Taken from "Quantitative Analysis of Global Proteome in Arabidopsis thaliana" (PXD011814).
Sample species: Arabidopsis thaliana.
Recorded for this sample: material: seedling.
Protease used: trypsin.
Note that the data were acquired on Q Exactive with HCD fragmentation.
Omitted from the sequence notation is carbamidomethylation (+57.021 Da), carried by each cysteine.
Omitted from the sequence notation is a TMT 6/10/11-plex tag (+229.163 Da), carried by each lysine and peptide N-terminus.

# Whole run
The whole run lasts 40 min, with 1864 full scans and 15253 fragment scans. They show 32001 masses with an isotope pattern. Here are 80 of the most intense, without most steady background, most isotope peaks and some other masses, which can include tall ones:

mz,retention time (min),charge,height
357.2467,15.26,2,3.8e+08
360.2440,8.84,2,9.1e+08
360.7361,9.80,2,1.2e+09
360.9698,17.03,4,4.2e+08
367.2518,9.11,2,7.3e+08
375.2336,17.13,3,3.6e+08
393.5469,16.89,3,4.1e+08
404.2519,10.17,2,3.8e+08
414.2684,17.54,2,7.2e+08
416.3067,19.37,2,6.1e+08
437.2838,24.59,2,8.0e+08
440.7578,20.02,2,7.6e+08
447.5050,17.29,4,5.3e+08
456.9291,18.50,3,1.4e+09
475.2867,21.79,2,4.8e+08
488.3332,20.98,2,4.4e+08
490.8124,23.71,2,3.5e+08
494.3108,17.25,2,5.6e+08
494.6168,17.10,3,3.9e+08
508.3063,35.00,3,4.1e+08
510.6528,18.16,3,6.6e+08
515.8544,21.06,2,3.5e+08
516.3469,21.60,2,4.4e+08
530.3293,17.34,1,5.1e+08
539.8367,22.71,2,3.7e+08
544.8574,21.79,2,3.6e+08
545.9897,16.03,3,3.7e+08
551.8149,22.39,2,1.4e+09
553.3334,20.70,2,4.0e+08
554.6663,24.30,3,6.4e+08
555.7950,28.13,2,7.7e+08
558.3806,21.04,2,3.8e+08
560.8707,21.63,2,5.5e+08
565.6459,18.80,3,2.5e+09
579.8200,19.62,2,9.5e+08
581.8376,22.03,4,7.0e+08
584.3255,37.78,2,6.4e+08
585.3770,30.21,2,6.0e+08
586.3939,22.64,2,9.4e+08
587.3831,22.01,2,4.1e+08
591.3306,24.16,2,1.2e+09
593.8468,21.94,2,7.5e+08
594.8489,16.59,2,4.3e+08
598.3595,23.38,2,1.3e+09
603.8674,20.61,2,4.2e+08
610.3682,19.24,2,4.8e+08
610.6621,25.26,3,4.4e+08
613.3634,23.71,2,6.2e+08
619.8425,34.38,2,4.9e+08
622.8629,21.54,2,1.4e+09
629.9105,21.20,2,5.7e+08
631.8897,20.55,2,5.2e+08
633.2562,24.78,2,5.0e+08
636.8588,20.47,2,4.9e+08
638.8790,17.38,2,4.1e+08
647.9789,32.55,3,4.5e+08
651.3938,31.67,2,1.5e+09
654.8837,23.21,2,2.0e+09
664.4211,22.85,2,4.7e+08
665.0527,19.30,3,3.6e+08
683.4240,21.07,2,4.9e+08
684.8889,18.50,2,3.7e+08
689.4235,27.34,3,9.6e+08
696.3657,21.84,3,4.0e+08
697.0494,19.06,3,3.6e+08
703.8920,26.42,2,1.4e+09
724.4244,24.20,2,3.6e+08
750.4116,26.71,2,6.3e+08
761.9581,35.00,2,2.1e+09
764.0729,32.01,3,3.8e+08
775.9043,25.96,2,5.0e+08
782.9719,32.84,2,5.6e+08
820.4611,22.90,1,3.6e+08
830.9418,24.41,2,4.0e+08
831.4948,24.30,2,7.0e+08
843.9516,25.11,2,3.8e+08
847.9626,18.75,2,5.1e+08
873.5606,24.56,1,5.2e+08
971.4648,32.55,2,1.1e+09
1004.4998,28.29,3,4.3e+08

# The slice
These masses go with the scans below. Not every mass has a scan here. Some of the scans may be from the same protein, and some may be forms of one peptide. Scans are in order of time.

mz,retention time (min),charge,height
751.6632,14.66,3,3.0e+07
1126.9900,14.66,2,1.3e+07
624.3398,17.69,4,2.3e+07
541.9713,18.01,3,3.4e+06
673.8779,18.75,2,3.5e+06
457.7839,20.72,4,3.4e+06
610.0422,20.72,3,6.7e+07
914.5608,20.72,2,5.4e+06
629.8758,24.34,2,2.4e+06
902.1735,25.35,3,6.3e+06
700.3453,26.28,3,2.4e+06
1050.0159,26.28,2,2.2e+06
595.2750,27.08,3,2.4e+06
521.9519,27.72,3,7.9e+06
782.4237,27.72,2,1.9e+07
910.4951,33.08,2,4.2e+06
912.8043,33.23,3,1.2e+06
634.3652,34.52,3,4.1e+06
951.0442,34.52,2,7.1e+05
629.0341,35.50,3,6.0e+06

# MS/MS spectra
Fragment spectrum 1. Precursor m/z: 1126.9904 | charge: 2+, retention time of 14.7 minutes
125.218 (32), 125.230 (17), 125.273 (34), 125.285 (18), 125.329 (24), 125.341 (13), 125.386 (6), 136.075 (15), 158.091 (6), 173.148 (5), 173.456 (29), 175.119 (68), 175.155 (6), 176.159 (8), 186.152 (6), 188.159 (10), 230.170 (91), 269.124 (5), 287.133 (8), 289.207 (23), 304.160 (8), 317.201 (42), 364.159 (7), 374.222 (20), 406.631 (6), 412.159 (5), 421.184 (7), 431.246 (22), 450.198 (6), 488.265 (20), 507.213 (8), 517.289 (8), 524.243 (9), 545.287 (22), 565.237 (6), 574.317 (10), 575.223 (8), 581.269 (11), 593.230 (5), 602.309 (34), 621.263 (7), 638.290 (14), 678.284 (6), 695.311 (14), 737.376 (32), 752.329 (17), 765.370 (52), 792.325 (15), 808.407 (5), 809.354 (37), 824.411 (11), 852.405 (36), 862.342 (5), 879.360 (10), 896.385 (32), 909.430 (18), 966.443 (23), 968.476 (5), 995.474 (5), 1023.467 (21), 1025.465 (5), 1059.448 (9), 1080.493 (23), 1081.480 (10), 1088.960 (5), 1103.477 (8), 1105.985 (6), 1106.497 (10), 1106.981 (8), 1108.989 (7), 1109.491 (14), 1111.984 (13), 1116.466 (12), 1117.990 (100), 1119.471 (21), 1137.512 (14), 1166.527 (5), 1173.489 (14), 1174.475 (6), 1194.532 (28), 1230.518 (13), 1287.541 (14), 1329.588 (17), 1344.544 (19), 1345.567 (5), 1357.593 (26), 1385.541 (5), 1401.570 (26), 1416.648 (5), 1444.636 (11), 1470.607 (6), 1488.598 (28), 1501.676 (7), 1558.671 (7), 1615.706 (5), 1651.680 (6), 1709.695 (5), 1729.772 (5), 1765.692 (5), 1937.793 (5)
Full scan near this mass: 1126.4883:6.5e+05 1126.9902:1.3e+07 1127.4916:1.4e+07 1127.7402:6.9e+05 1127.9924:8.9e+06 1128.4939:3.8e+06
Peak labels: 175.12 [y1], 304.16 [y2], 524.24 [y4], 581.27 [y5], 638.29 [y6], 695.31 [y7], 752.33 [y8], 809.35 [y9], 896.39 [y10], 1059.45 [y11], 1116.47 [y12], 1173.49 [y13], 1230.52 [y14], 1287.54 [y15], 1344.54 [y16], 1401.57 [y17], 1488.60 [y18], 1651.68 [y19], 1765.69 [y21], 317.20 [b1], 374.22 [b2], 431.25 [b3], 488.27 [b4], 545.29 [b5], 602.31 [b6], 765.37 [b7], 852.41 [b8], 909.43 [b9], 966.44 [b10], 1023.47 [b11], 1080.49 [b12], 1137.51 [b13], 1194.53 [b14], 1357.59 [b15], 1444.64 [b16], 1558.67 [b18], 1615.71 [b19], 158.09 [y1-NH3], 287.13 [y2-NH3], 450.20 [y3-NH3], 507.21 [y4-NH3], 621.26 [y6-NH3], 678.28 [y7-NH3], 792.33 [y9-NH3], 879.36 [y10-NH3], 1470.61 [y18-H2O], 289.21 [a1], 517.29 [a5], 574.32 [a6], 737.38 [a7], 824.41 [a8], 995.47 [a11], 1117.99 [prec-H2O²⁺], 136.08 [Y immonium], 230.17 [intact tag]
Sequences that fit:
  SGGGGGYSGGGGGGYSGGGGGGYER (prob. 0.99)

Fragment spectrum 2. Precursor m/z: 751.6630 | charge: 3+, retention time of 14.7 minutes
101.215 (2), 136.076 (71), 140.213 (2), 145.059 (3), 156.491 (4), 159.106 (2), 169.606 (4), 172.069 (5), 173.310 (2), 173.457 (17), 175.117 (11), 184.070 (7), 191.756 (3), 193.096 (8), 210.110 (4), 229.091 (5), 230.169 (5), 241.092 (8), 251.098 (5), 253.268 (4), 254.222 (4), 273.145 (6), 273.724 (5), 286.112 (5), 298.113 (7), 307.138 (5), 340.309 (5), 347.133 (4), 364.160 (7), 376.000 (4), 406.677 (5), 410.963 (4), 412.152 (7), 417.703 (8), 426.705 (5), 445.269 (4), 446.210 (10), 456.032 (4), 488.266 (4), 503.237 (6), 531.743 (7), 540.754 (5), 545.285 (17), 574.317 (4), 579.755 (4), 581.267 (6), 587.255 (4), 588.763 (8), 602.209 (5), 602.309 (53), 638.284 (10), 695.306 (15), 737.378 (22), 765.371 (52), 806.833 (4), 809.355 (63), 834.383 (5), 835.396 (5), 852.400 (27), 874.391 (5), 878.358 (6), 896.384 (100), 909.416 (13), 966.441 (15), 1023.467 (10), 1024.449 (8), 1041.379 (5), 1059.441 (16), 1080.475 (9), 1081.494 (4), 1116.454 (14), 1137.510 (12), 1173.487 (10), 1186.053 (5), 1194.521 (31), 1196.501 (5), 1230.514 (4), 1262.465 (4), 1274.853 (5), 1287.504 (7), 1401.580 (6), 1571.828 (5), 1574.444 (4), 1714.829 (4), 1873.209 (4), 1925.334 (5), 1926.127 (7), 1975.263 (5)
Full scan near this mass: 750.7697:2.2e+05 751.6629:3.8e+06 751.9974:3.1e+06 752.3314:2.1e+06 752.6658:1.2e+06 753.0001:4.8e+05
Same neutral mass as scan 1, at another charge and at about the same time. The peaks in common include scan 1's y7, y9, y10, y11, y12, y13, y14 and y17.
Peak labels: 175.12 [y1], 581.27 [y5], 638.28 [y6], 695.31 [y7], 809.36 [y9], 896.38 [y10], 1059.44 [y11], 1116.45 [y12], 1173.49 [y13], 587.26 [y13²⁺], 1230.51 [y14], 1401.58 [y17], 488.27 [b4], 545.29 [b5], 602.31 [b6], 765.37 [b7], 852.40 [b8], 909.42 [b9], 966.44 [b10], 1023.47 [b11], 1080.48 [b12], 1137.51 [b13], 1194.52 [b14], 878.36 [y10-H2O], 834.38 [b8-H2O], 737.38 [a7], 145.06 [int. SG], 172.07 [int. GGG], 229.09 [int. GGGG], 136.08 [Y immonium], 230.17 [intact tag]
Sequences that fit:
  SGGGGGYSGGGGGGYSGGGGGGYER (prob. 0.99)

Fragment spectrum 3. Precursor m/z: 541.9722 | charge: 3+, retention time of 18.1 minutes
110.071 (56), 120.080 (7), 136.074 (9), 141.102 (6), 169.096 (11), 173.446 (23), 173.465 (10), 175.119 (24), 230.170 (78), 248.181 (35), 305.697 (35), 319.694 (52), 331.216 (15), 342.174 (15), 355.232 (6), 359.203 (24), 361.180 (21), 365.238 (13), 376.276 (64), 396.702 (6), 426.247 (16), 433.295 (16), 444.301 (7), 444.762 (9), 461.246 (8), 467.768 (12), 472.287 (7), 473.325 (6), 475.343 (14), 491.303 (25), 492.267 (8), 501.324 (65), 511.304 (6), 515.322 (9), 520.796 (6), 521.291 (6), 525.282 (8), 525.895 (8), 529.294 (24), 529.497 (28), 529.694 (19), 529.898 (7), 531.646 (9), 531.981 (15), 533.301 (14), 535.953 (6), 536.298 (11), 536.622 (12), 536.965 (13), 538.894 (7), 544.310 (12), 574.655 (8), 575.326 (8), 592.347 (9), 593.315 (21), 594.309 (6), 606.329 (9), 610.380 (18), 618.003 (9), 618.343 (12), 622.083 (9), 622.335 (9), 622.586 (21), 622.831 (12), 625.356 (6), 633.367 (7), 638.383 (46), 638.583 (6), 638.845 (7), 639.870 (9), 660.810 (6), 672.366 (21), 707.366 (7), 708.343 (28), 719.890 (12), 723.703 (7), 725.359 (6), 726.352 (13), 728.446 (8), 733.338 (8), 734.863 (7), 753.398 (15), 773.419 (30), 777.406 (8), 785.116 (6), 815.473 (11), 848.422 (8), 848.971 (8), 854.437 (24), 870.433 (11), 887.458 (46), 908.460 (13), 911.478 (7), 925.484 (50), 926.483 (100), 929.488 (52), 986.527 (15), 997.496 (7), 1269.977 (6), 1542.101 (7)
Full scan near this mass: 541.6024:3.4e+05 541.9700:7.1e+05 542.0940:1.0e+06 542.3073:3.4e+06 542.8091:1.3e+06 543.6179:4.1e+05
Peak labels: 175.12 [y1], 359.20 [y3], 472.29 [y4], 672.37 [y6], 773.42 [y7], 887.46 [y8], 986.53 [y9], 444.30 [b2], 501.32 [b3], 638.38 [b4], 319.69 [b4²⁺], 426.25 [b6²⁺], 342.17 [y3-NH3], 870.43 [y8-NH3], 467.77 [b7-H2O²⁺], 473.33 [a3], 536.30 [prec-NH3³⁺], 110.07 [H immonium], 230.17 [intact tag]
Sequences that fit:
  LTGHVNTEALPSR (prob. 0.98)

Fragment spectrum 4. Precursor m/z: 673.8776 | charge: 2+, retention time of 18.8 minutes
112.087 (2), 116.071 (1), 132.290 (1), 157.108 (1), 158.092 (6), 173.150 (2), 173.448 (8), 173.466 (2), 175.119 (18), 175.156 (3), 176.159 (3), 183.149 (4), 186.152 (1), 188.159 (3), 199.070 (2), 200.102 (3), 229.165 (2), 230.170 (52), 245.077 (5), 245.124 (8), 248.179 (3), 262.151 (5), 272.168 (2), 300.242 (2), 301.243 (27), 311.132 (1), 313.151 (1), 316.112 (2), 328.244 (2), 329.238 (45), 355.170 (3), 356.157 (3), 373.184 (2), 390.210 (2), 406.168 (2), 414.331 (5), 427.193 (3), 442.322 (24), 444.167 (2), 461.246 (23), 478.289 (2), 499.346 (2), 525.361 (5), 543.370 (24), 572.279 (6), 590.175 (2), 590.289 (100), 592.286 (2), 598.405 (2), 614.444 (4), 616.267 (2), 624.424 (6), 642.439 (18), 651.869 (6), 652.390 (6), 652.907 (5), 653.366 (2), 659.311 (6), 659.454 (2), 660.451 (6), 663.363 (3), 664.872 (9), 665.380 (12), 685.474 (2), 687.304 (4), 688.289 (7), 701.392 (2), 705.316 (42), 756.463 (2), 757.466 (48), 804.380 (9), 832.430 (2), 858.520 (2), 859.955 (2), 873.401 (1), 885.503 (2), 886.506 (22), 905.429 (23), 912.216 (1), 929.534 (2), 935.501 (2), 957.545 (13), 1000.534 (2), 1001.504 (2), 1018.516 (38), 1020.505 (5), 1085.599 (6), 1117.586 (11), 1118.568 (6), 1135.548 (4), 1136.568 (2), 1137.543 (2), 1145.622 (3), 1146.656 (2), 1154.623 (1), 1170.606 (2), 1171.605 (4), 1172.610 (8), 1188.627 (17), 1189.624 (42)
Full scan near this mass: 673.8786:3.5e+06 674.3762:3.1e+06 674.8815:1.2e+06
Peak labels: 175.12 [y1], 262.15 [y2], 390.21 [y3], 461.25 [y4], 590.29 [y5], 705.32 [y6], 804.38 [y7], 905.43 [y8], 1018.52 [y9], 329.24 [b1], 442.32 [b2], 543.37 [b3], 642.44 [b4], 757.47 [b5], 886.51 [b6], 957.55 [b7], 1085.60 [b8], 157.11 [y1-H2O], 158.09 [y1-NH3], 245.12 [y2-NH3], 373.18 [y3-NH3], 572.28 [y5-H2O], 687.30 [y6-H2O], 688.29 [y6-NH3], 525.36 [b3-H2O], 624.42 [b4-H2O], 1154.62 [b9-H2O], 301.24 [a1], 414.33 [a2], 614.44 [a4], 664.87 [prec-H2O²⁺], 200.10 [int. AQ], 245.08 [int. N[Deamidated]E], 316.11 [int. N[Deamidated]EA], 112.09 [R-NH3 immonium], 230.17 [intact tag]
Sequences that fit:
  VITVN[Deamidated]EAQSR (prob. 0.99)

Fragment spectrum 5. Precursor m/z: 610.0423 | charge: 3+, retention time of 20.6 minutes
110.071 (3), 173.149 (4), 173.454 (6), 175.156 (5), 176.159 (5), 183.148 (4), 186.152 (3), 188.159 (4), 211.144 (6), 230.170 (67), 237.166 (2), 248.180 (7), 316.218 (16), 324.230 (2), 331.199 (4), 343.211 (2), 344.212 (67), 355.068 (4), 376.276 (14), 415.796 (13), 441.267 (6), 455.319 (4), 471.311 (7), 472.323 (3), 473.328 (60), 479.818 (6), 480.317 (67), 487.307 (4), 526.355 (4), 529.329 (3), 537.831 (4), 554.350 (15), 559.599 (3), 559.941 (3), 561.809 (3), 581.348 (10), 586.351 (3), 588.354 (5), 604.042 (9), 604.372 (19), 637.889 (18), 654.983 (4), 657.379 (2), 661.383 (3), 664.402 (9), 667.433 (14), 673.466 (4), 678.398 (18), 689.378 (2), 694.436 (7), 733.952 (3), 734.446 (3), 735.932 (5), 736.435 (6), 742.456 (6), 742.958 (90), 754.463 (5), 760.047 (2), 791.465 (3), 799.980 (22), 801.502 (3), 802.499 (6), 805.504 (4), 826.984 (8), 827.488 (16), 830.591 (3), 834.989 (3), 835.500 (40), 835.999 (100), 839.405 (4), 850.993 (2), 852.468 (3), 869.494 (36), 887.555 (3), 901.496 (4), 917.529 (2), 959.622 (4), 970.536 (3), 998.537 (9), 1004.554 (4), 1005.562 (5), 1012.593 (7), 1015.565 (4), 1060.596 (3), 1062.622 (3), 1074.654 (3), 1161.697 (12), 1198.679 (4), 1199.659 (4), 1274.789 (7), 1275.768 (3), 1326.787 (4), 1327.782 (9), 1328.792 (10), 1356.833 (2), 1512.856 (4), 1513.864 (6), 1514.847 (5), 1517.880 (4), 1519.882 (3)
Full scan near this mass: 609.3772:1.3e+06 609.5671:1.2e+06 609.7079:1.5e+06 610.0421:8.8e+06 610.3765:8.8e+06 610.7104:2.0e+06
Peak labels: 376.28 [y1], 473.33 [y2], 237.17 [y2²⁺], 830.59 [y3], 415.80 [y3²⁺], 959.62 [y4], 480.32 [y4²⁺], 1074.65 [y5], 537.83 [y5²⁺], 1161.70 [y6], 581.35 [y6²⁺], 637.89 [y7²⁺], 694.44 [y8²⁺], 742.96 [y9²⁺], 344.21 [b1], 441.27 [b2], 554.35 [b3], 667.43 [b4], 754.46 [b5], 869.49 [b6], 998.54 [b7], 678.40 [b8²⁺], 455.32 [y2-H2O], 471.31 [y4-H2O²⁺], 733.95 [y9-H2O²⁺], 734.45 [y9-NH3²⁺], 852.47 [b6-NH3], 316.22 [a1], 526.36 [a3], 970.54 [a7], 604.04 [prec-H2O³⁺], 604.37 [prec-NH3³⁺], 183.15 [int. PL-CO], 211.14 [int. PL], 324.23 [int. PLL], 487.31 [int. EK], 230.17 [intact tag]
Sequences that fit:
  NPLLSDEKPK (prob. 0.99)

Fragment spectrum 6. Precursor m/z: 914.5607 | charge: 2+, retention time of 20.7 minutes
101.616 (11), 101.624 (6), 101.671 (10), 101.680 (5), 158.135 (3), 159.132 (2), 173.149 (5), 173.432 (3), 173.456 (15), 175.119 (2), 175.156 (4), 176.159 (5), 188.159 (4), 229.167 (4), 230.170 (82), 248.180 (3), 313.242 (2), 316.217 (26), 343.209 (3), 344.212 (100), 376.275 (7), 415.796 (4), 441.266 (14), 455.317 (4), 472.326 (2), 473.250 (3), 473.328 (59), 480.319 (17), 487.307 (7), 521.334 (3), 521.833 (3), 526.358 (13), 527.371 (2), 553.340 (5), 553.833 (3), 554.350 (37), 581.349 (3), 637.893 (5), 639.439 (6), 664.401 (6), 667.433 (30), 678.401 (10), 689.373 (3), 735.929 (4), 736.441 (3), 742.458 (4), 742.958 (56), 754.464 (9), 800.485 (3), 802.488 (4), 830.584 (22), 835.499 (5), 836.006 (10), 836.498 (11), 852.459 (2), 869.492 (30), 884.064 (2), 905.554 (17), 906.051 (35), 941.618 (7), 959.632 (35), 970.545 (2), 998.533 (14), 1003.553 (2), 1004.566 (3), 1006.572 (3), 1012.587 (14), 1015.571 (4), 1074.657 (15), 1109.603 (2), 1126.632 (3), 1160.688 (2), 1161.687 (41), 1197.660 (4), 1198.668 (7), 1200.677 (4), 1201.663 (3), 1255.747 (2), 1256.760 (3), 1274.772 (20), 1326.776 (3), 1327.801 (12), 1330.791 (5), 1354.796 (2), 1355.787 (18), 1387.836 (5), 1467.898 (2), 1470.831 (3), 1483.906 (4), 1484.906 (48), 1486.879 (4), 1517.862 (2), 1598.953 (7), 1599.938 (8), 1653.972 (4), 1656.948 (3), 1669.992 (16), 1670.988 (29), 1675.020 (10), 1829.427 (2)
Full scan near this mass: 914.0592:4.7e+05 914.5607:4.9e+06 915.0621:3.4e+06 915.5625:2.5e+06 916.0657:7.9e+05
The same neutral mass as scan 5, at another charge and at about the same time. The peaks in common include that scan's y2, y3, y4, y5, y6, y6²⁺, y7²⁺ and y9²⁺.
Peak labels: 376.28 [y1], 473.33 [y2], 830.58 [y3], 959.63 [y4], 1074.66 [y5], 1161.69 [y6], 581.35 [y6²⁺], 1274.77 [y7], 637.89 [y7²⁺], 1484.91 [y9], 742.96 [y9²⁺], 344.21 [b1], 441.27 [b2], 554.35 [b3], 667.43 [b4], 754.46 [b5], 869.49 [b6], 998.53 [b7], 1355.79 [b8], 678.40 [b8²⁺], 455.32 [y2-H2O], 941.62 [y4-H2O], 1256.76 [y7-H2O], 852.46 [b6-NH3], 316.22 [a1], 526.36 [a3], 639.44 [a4], 970.55 [a7], 1327.80 [a8], 905.55 [prec-H2O²⁺], 906.05 [prec-NH3²⁺], 487.31 [int. EK], 230.17 [intact tag]
Sequences that fit:
  NPLLSDEKPK (prob. 0.99)

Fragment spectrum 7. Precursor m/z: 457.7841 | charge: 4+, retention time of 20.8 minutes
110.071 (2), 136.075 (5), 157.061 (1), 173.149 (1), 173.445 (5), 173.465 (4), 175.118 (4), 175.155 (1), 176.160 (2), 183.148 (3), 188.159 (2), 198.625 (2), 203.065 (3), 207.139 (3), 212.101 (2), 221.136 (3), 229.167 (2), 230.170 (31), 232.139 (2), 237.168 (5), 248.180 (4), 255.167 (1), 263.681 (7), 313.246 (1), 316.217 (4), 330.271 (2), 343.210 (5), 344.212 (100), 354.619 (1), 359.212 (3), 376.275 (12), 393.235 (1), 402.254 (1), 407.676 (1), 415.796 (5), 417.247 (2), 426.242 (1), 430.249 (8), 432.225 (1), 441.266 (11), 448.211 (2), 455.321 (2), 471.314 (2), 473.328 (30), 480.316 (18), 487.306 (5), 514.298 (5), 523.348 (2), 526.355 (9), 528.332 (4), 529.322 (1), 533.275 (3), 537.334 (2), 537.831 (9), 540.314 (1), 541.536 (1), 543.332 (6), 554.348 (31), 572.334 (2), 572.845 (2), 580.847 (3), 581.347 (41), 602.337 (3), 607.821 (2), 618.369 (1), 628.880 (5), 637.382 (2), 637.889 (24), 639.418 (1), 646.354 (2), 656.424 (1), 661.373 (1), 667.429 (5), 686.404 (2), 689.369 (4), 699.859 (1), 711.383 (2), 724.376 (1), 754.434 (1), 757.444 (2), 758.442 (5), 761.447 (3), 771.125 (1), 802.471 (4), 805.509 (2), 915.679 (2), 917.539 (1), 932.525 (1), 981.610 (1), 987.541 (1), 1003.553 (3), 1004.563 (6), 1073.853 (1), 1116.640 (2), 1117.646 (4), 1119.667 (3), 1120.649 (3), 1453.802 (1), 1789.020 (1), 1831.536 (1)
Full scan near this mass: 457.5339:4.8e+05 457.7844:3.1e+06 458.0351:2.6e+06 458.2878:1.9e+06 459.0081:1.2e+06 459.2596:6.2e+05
The same neutral mass as scan 6, at another charge and at about the same time. Shared peaks include that scan's b1, b2, b3, b4, y1, y2, y6²⁺ and y7²⁺.
Peak labels: 376.28 [y1], 473.33 [y2], 237.17 [y2²⁺], 415.80 [y3²⁺], 480.32 [y4²⁺], 537.83 [y5²⁺], 581.35 [y6²⁺], 637.89 [y7²⁺], 344.21 [b1], 441.27 [b2], 554.35 [b3], 667.43 [b4], 455.32 [y2-H2O], 471.31 [y4-H2O²⁺], 529.32 [y5-NH3²⁺], 628.88 [y7-H2O²⁺], 316.22 [a1], 526.36 [a3], 203.07 [int. SD], 487.31 [int. EK], 602.34 [int. DEK], 689.37 [int. SDEK], 230.17 [intact tag]
Sequences that fit:
  NPLLSDEKPK (prob. 0.99)

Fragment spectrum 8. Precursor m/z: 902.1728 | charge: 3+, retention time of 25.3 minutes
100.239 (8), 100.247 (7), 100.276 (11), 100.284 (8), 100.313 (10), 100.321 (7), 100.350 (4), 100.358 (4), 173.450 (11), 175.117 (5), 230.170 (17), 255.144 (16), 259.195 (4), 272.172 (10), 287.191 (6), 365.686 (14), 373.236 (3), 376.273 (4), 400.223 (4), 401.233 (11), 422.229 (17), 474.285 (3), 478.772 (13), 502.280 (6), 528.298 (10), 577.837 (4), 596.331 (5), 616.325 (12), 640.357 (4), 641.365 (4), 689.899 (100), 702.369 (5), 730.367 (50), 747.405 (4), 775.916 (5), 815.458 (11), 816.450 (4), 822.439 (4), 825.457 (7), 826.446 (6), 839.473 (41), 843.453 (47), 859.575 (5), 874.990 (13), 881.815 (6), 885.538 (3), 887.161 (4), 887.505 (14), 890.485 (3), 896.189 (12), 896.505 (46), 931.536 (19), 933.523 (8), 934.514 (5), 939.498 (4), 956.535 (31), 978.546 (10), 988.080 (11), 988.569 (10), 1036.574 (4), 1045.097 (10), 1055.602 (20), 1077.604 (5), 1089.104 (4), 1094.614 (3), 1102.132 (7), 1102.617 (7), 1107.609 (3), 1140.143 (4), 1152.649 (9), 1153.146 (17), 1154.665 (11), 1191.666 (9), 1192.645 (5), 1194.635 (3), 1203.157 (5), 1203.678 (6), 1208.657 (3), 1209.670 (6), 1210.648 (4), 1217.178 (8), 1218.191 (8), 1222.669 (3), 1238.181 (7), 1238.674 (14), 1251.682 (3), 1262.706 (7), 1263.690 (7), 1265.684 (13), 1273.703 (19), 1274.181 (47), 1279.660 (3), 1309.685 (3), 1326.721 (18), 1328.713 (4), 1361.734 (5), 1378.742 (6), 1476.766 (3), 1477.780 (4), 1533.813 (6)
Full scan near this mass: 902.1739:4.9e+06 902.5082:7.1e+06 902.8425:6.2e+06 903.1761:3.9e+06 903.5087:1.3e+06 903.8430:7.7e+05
Peak labels: 175.12 [y1], 272.17 [y2], 400.22 [y3], 528.30 [y4], 641.37 [y5], 839.47 [y7], 640.36 [y11²⁺], 689.90 [y12²⁺], 747.41 [y13²⁺], 775.92 [y14²⁺], 825.46 [y15²⁺], 874.99 [y16²⁺], 931.54 [y17²⁺], 988.08 [y18²⁺], 1045.10 [y19²⁺], 1102.13 [y20²⁺], 1152.65 [y21²⁺], 1209.67 [y22²⁺], 287.19 [b1], 401.23 [b2], 502.28 [b3], 616.33 [b4], 730.37 [b5], 843.45 [b6], 956.54 [b7], 1055.60 [b8], 1154.67 [b9], 1326.72 [b11], 933.52 [b16²⁺], 1089.10 [b19²⁺], 1153.15 [b20²⁺], 1217.18 [b21²⁺], 1265.68 [b22²⁺], 255.14 [y2-NH3], 822.44 [y7-NH3], 978.55 [y8-NH3], 1077.60 [y9-NH3], 1191.67 [y10-NH3], 596.33 [y10-NH3²⁺], 1262.71 [y11-NH3], 1476.77 [y13-NH3], 1533.81 [y14-NH3], 816.45 [y15-H2O²⁺], 1036.57 [y19-NH3²⁺], 939.50 [b7-NH3], 1309.69 [b11-NH3], 1208.66 [b21-NH3²⁺], 259.20 [a1], 373.24 [a2], 474.29 [a3], 702.37 [a5], 815.46 [a6], 896.51 [prec-NH3³⁺], 230.17 [intact tag], 1477.78 [y13-NH3+i]
Sequences that fit:
  GNTNNIIVVGDVANVRPTIQQPR (prob. 0.99)

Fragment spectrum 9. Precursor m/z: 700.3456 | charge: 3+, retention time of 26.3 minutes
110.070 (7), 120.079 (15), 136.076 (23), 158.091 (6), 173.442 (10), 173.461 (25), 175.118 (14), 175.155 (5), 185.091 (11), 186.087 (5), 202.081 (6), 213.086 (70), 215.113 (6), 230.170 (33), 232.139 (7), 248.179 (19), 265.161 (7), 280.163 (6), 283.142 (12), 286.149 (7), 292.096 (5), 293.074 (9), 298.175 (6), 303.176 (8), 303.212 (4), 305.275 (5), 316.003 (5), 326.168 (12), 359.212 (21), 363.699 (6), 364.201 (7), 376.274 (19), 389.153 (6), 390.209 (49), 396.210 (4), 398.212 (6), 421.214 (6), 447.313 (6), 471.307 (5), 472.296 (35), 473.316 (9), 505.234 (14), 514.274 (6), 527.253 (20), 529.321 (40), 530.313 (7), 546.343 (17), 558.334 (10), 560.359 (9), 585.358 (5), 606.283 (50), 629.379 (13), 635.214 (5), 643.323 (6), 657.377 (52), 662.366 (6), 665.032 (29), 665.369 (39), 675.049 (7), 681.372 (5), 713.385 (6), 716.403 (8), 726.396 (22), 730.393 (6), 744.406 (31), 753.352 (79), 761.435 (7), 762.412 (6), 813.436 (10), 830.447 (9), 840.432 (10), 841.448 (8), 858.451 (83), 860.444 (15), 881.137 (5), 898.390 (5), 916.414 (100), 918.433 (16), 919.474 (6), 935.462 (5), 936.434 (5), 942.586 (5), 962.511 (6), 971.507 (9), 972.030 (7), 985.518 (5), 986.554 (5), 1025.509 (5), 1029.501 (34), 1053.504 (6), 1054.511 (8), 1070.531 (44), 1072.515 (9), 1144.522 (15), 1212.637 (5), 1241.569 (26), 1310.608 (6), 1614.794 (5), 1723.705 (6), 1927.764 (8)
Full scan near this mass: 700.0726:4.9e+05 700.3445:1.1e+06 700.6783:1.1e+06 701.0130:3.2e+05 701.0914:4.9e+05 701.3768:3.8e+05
Peak labels: 175.12 [y1], 232.14 [y2], 303.18 [y3], 390.21 [y4], 505.23 [y5], 606.28 [y6], 753.35 [y7], 916.41 [y8], 1029.50 [y9], 1144.52 [y10], 1241.57 [y11], 359.21 [b1], 472.30 [b2], 529.32 [b3], 657.38 [b4], 744.41 [b5], 858.45 [b6], 1070.53 [b8], 158.09 [y1-NH3], 215.11 [y2-NH3], 286.15 [y3-NH3], 726.40 [b5-H2O], 840.43 [b6-H2O], 1053.50 [b8-NH3], 629.38 [a4], 185.09 [int. PD-CO], 186.09 [int. GQ], 202.08 [int. SN], 213.09 [int. PD], 326.17 [int. PDI], 120.08 [F immonium], 136.08 [Y immonium], 230.17 [intact tag], 1054.51 [b8-NH3+i]
Sequences that fit:
  EIGQSNPDIYFTDSAGR (prob. 0.99)

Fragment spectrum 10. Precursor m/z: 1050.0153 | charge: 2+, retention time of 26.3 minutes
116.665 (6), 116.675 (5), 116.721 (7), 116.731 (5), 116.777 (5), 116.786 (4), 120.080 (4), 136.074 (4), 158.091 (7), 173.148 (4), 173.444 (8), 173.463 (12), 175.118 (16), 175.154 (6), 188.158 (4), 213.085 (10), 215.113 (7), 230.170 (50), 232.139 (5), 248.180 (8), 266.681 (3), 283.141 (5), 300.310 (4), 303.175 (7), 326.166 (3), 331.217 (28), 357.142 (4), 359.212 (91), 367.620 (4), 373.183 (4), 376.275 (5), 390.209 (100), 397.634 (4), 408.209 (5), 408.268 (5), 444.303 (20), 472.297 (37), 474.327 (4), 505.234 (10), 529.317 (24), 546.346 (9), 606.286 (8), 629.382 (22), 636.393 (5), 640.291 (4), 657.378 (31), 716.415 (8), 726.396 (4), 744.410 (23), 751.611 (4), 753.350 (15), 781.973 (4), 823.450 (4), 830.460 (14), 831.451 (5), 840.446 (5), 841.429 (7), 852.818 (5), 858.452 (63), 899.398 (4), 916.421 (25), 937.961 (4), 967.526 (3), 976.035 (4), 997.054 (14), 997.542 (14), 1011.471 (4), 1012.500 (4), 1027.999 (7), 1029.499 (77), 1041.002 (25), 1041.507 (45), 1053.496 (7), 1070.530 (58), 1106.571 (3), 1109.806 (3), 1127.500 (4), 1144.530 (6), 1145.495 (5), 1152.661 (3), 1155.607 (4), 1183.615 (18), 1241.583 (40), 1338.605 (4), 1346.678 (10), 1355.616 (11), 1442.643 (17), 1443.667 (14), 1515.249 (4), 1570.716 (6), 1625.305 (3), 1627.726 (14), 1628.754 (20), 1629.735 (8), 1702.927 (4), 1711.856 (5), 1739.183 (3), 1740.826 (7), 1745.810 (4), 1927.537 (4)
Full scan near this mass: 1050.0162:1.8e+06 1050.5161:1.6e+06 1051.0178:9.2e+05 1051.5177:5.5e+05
Same neutral mass as scan 9, at another charge and at about the same time. The peaks in common include scan 9's y4, y5, y6, y7, y8, y9, y10 and y11.
Peak labels: 175.12 [y1], 232.14 [y2], 303.18 [y3], 390.21 [y4], 505.23 [y5], 606.29 [y6], 753.35 [y7], 916.42 [y8], 1029.50 [y9], 1144.53 [y10], 1241.58 [y11], 1355.62 [y12], 1442.64 [y13], 1570.72 [y14], 1627.73 [y15], 1740.83 [y16], 359.21 [b1], 472.30 [b2], 529.32 [b3], 657.38 [b4], 744.41 [b5], 858.45 [b6], 1070.53 [b8], 1183.62 [b9], 1346.68 [b10], 158.09 [y1-NH3], 215.11 [y2-NH3], 373.18 [y4-NH3], 899.40 [y8-NH3], 1011.47 [y9-H2O], 1127.50 [y10-NH3], 1338.61 [y12-NH3], 726.40 [b5-H2O], 840.45 [b6-H2O], 841.43 [b6-NH3], 1053.50 [b8-NH3], 331.22 [a1], 444.30 [a2], 629.38 [a4], 716.42 [a5], 830.46 [a6], 1041.00 [prec-H2O²⁺], 1041.51 [prec-NH3²⁺], 213.09 [int. PD], 120.08 [F immonium], 136.07 [Y immonium], 230.17 [intact tag]
Sequences that fit:
  EIGQSNPDIYFTDSAGR (prob. 0.99)

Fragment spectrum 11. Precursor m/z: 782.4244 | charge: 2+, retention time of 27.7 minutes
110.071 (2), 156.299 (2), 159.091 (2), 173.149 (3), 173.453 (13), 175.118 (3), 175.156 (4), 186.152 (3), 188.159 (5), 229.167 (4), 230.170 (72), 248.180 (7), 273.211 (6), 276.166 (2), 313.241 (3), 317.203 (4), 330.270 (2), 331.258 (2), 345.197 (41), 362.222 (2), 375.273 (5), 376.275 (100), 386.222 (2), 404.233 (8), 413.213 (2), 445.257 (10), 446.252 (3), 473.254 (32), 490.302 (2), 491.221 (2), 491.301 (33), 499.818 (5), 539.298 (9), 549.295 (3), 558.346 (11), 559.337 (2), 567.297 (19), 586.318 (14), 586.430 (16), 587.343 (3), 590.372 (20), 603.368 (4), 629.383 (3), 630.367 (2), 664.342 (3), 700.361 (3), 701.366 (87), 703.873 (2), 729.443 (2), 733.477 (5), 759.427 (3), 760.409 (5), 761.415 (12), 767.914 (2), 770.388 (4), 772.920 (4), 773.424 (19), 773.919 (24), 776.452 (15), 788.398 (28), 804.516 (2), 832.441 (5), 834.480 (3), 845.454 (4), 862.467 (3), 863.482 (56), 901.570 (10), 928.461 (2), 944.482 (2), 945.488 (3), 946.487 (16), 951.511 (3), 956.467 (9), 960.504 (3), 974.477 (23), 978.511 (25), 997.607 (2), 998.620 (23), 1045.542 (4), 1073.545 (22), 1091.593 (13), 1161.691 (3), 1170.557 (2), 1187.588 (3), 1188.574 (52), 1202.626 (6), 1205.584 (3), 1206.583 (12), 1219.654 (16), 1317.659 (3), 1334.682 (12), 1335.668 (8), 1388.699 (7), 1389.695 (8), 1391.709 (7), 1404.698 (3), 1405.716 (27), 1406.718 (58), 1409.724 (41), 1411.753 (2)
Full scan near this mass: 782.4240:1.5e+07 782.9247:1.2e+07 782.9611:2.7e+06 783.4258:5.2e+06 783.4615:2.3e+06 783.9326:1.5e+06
Peak labels: 376.28 [y1], 491.30 [y2], 590.37 [y3], 776.45 [y4], 863.48 [y5], 978.51 [y6], 1091.59 [y7], 1219.65 [y8], 345.20 [b1], 473.25 [b2], 701.37 [b4], 788.40 [b5], 974.48 [b6], 1073.55 [b7], 1188.57 [b8], 759.43 [y4-NH3], 960.50 [y6-H2O], 1202.63 [y8-NH3], 770.39 [b5-H2O], 956.47 [b6-H2O], 1170.56 [b8-H2O], 317.20 [a1], 445.26 [a2], 558.35 [a3], 760.41 [a5], 946.49 [a6], 773.42 [prec-H2O²⁺], 159.09 [W immonium], 230.17 [intact tag], 773.92 [prec-H2O²⁺+i]
Sequences that fit:
  DQLDSWVDK (prob. 0.99)
Probable co-eluting peptide: SSYPPAFPLK [z=2] - 404.23 [b2], 567.30 [b3], 733.48 [y4], 804.52 [y5], 832.44 [b6], 901.57 [y6], 998.62 [y7], 1161.69 [y8]

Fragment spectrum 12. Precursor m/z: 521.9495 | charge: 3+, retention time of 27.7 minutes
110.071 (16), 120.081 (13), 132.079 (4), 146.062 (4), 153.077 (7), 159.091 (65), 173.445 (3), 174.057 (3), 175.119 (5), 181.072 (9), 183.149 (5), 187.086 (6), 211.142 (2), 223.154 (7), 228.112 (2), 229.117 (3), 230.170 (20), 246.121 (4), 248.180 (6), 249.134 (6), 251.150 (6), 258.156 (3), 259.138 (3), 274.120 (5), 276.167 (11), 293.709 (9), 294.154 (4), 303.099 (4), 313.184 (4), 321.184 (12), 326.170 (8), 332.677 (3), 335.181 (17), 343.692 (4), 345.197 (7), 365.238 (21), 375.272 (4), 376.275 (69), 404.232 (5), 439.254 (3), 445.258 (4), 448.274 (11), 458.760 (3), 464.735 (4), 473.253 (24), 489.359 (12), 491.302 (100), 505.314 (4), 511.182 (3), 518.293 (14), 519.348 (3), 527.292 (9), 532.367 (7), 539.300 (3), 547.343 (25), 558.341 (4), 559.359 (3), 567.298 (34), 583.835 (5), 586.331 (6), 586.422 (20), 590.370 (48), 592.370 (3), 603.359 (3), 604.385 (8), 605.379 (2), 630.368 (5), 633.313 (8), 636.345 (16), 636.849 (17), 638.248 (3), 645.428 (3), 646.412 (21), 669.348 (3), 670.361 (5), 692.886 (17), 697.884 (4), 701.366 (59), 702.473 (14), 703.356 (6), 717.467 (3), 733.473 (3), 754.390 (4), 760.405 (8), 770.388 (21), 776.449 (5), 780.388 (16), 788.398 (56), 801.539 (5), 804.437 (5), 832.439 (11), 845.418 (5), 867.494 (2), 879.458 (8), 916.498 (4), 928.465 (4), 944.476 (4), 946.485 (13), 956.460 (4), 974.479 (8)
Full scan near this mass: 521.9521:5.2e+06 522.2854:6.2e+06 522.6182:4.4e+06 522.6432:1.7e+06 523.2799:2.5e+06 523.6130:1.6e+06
The same neutral mass as scan 11, in a different charge state and at about the same time. The peaks in common include scan 11's b2, b4, b5, b6, y1, y2, y3 and y4.
Peak labels: 376.28 [y1], 491.30 [y2], 590.37 [y3], 776.45 [y4], 345.20 [b1], 473.25 [b2], 701.37 [b4], 788.40 [b5], 974.48 [b6], 770.39 [b5-H2O], 956.46 [b6-H2O], 445.26 [a2], 558.34 [a3], 760.41 [a5], 946.49 [a6], 229.12 [int. LD], 246.12 [int. SW-CO], 274.12 [int. SW], 159.09 [W immonium], 230.17 [intact tag]
Sequences that fit:
  DQLDSWVDK (prob. 0.99)

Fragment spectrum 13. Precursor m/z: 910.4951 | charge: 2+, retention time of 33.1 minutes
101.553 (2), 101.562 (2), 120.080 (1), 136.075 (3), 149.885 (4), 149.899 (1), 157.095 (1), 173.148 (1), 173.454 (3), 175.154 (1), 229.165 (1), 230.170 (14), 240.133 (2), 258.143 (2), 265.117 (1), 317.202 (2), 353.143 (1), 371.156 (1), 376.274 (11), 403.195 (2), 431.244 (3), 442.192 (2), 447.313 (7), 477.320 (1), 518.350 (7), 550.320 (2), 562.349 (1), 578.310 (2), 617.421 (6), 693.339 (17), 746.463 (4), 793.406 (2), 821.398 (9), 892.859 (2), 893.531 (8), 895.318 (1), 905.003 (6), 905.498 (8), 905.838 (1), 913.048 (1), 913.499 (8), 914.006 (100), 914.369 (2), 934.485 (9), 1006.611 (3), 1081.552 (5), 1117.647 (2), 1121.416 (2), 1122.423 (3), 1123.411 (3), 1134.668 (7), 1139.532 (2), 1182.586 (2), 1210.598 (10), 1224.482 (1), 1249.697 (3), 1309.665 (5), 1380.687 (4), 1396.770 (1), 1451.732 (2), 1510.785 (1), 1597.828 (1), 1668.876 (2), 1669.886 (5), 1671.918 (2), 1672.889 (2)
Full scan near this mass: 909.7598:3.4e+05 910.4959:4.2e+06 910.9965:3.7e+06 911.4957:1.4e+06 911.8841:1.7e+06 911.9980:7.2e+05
Peak labels: no assignments
Sequences that fit: no reliable match

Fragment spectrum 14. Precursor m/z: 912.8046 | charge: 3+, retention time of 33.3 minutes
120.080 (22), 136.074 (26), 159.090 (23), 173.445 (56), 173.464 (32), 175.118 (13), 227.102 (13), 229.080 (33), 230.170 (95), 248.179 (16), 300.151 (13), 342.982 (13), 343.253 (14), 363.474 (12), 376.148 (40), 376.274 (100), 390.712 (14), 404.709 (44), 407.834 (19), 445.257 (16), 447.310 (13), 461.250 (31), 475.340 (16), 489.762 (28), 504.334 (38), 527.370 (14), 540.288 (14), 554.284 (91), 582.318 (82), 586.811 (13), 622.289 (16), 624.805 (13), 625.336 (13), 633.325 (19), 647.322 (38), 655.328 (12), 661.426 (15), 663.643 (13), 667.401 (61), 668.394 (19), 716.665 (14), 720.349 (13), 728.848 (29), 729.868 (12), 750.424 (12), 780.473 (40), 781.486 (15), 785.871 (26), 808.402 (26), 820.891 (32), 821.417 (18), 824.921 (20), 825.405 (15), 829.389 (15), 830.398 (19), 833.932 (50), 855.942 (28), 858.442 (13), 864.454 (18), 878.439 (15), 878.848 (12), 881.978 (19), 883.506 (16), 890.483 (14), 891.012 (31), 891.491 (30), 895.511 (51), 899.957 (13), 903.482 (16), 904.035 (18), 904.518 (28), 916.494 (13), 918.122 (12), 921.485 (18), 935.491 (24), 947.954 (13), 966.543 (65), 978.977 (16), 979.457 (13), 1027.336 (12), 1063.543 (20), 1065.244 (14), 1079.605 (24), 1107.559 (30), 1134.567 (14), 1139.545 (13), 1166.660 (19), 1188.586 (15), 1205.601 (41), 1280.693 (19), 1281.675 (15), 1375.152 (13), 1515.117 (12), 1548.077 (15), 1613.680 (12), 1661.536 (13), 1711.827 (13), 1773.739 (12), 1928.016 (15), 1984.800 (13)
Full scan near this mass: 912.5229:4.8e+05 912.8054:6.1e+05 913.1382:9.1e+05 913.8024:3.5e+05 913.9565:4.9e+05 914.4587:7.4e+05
Peak labels: 376.27 [y1], 504.33 [y2], 667.40 [y3], 780.47 [y4], 895.51 [y5], 966.54 [y6], 1166.66 [y8], 1280.69 [y9], 445.26 [b2], 582.32 [b3], 808.40 [b5], 404.71 [b5²⁺], 921.49 [b6], 461.25 [b6²⁺], 489.76 [b7²⁺], 1107.56 [b8], 554.28 [b8²⁺], 647.32 [b9²⁺], 728.85 [b10²⁺], 785.87 [b11²⁺], 829.39 [b12²⁺], 978.98 [b15²⁺], 899.96 [y13-NH3²⁺], 1188.59 [y18-NH3²⁺], 903.48 [b6-H2O], 720.35 [b10-NH3²⁺], 820.89 [b12-NH3²⁺], 227.10 [int. PE], 300.15 [int. ELG], 136.07 [Y immonium], 159.09 [W immonium], 230.17 [intact tag]
Sequences that fit:
  NTHPELGEWYNSLADLYQK (prob. 0.99)

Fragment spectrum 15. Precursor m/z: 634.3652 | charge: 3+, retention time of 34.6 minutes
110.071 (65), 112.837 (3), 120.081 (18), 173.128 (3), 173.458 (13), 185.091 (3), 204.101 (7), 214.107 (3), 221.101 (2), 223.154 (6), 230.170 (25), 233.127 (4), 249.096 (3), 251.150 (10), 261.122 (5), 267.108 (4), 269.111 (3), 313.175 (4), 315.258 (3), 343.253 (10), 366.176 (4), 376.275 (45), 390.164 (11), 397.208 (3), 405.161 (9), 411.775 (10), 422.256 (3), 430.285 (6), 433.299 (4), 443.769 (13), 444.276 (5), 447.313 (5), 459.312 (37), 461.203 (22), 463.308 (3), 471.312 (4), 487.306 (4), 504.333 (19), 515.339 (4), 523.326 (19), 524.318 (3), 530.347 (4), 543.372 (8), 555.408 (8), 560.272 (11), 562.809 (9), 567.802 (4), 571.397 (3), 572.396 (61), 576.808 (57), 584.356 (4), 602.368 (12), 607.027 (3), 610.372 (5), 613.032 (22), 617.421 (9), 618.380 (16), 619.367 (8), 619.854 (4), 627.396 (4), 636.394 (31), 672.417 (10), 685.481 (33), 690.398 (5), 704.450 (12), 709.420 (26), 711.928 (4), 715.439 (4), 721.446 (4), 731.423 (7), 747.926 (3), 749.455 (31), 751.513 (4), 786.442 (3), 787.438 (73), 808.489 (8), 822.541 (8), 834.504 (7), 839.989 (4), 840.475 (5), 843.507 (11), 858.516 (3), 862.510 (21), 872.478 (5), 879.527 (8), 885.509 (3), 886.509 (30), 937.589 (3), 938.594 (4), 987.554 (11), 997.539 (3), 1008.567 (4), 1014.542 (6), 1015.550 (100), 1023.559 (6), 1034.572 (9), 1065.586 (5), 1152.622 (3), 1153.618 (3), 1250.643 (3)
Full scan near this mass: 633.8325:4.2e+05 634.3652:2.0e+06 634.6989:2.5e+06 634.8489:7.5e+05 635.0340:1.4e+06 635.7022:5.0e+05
Peak labels: 376.28 [y1], 636.39 [y3], 443.77 [y5²⁺], 343.25 [b1], 430.29 [b2], 543.37 [b3], 672.42 [b4], 787.44 [b5], 886.51 [b6], 1015.55 [b7], 1152.62 [b8], 576.81 [b8²⁺], 459.31 [y2-CH4SO], 572.40 [y3-CH4SO], 618.38 [y3-H2O], 619.37 [y3-NH3], 685.48 [y4-CH4SO], 822.54 [y5-CH4SO], 411.78 [y5-CH4SO²⁺], 997.54 [b7-H2O], 567.80 [b8-H2O²⁺], 315.26 [a1], 858.52 [a6], 987.55 [a7], 613.03 [prec-CH4SO³⁺], 366.18 [int. VEH], 110.07 [H immonium], 230.17 [intact tag], 1153.62 [b8+i]
Sequences that fit:
  LSIEDVEHLLM[Oxidation]K (prob. 0.99)

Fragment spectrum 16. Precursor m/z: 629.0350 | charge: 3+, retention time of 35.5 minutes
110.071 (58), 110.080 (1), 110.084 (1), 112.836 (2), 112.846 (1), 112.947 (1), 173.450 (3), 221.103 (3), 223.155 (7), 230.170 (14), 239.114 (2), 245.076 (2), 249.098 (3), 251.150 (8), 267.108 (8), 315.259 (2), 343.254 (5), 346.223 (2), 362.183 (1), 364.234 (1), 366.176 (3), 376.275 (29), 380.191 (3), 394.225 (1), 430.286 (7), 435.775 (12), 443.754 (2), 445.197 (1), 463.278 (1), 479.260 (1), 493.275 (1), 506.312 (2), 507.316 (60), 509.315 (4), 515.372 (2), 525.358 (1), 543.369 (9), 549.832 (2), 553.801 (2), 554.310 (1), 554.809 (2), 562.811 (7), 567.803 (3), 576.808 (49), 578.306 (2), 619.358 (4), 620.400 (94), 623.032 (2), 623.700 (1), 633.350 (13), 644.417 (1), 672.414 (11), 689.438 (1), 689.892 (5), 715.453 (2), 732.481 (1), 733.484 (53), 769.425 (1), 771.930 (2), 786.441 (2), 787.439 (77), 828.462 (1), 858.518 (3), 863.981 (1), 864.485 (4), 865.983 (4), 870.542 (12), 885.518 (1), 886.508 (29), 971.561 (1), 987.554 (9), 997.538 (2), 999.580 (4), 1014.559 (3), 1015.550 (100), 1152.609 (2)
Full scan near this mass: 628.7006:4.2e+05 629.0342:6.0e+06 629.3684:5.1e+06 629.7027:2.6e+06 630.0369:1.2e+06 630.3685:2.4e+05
Relative to scan 15, this peptide measures about 15.99 Da lighter. Recurring here: scan 15's b3, b4, b5, b6, b7, b8, b8²⁺ and y1. Moved by the same mass, divided by the ion's charge: that scan's y3 to 620.40, y5²⁺ to 435.78.
Peak labels: 376.28 [y1], 507.32 [y2], 620.40 [y3], 733.48 [y4], 870.54 [y5], 435.78 [y5²⁺], 999.58 [y6], 549.83 [y7²⁺], 771.93 [y11²⁺], 343.25 [b1], 430.29 [b2], 543.37 [b3], 672.41 [b4], 787.44 [b5], 886.51 [b6], 1015.55 [b7], 1152.61 [b8], 576.81 [b8²⁺], 633.35 [b9²⁺], 689.89 [b10²⁺], 525.36 [b3-H2O], 769.43 [b5-H2O], 997.54 [b7-H2O], 567.80 [b8-H2O²⁺], 315.26 [a1], 515.37 [a3], 644.42 [a4], 858.52 [a6], 987.55 [a7], 623.03 [prec-H2O³⁺], 223.16 [int. HL-CO], 239.11 [int. EH-CO], 245.08 [int. ED], 249.10 [int. EH-H2O], 251.15 [int. HL], 267.11 [int. EH], 362.18 [int. EHL-H2O], 364.23 [int. HLL], 366.18 [int. VEH], 380.19 [int. EHL], 479.26 [int. VEHL], 493.28 [int. EHLL], 110.07 [H immonium], 230.17 [intact tag]
Sequences that fit:
  LSIEDVEHLLMK (prob. 0.99)

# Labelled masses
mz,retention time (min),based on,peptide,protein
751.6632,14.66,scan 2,SGGGGGYSGGGGGGYSGGGGGGYER,RBG8
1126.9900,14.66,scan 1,SGGGGGYSGGGGGGYSGGGGGGYER,RBG8
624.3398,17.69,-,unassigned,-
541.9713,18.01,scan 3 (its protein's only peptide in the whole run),LTGHVNTEALPSR,WHY2 (rests on one peptide)
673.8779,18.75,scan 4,VITVN[Deamidated]EAQSR,RBG8
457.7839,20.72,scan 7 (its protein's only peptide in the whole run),NPLLSDEKPK,AKR2A (rests on one peptide)
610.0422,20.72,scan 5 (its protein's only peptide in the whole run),NPLLSDEKPK,AKR2A (rests on one peptide)
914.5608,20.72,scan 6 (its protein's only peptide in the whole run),NPLLSDEKPK,AKR2A (rests on one peptide)
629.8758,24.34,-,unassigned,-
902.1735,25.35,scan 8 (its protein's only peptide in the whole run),GNTNNIIVVGDVANVRPTIQQPR,LSF1 (rests on one peptide)
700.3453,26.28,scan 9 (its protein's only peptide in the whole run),EIGQSNPDIYFTDSAGR,BAM2 (rests on one peptide)
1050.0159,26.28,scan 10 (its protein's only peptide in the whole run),EIGQSNPDIYFTDSAGR,BAM2 (rests on one peptide)
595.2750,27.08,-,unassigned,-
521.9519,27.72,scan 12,DQLDSWVDK,RPN9A (or a close relative)
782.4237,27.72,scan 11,DQLDSWVDK,RPN9A (or a close relative)
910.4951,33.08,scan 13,unassigned,-
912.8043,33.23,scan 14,NTHPELGEWYNSLADLYQK,RPN9A
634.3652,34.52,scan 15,LSIEDVEHLLM[Oxidation]K,RPN9A (or a close relative)
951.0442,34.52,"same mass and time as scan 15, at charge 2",LSIEDVEHLLM[Oxidation]K,RPN9A (or a close relative)
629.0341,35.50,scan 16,LSIEDVEHLLMK,RPN9A (or a close relative)

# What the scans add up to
- Scans 1, 2 and 4: 2 peptides of Glycine-rich RNA-binding protein 8 (RBG8, Q03251). These scans cover residues 76-85 and 103-127 of its 169 residues.
- Scans 11, 12, 14, 15 and 16: 3 peptides of 26S proteasome non-ATPase regulatory subunit 13 homolog A (RPN9A, Q8RWF0). These scans cover residues 12-30, 311-322 and 360-368 of its 386 residues. 2 of the peptides could also come from a close relative.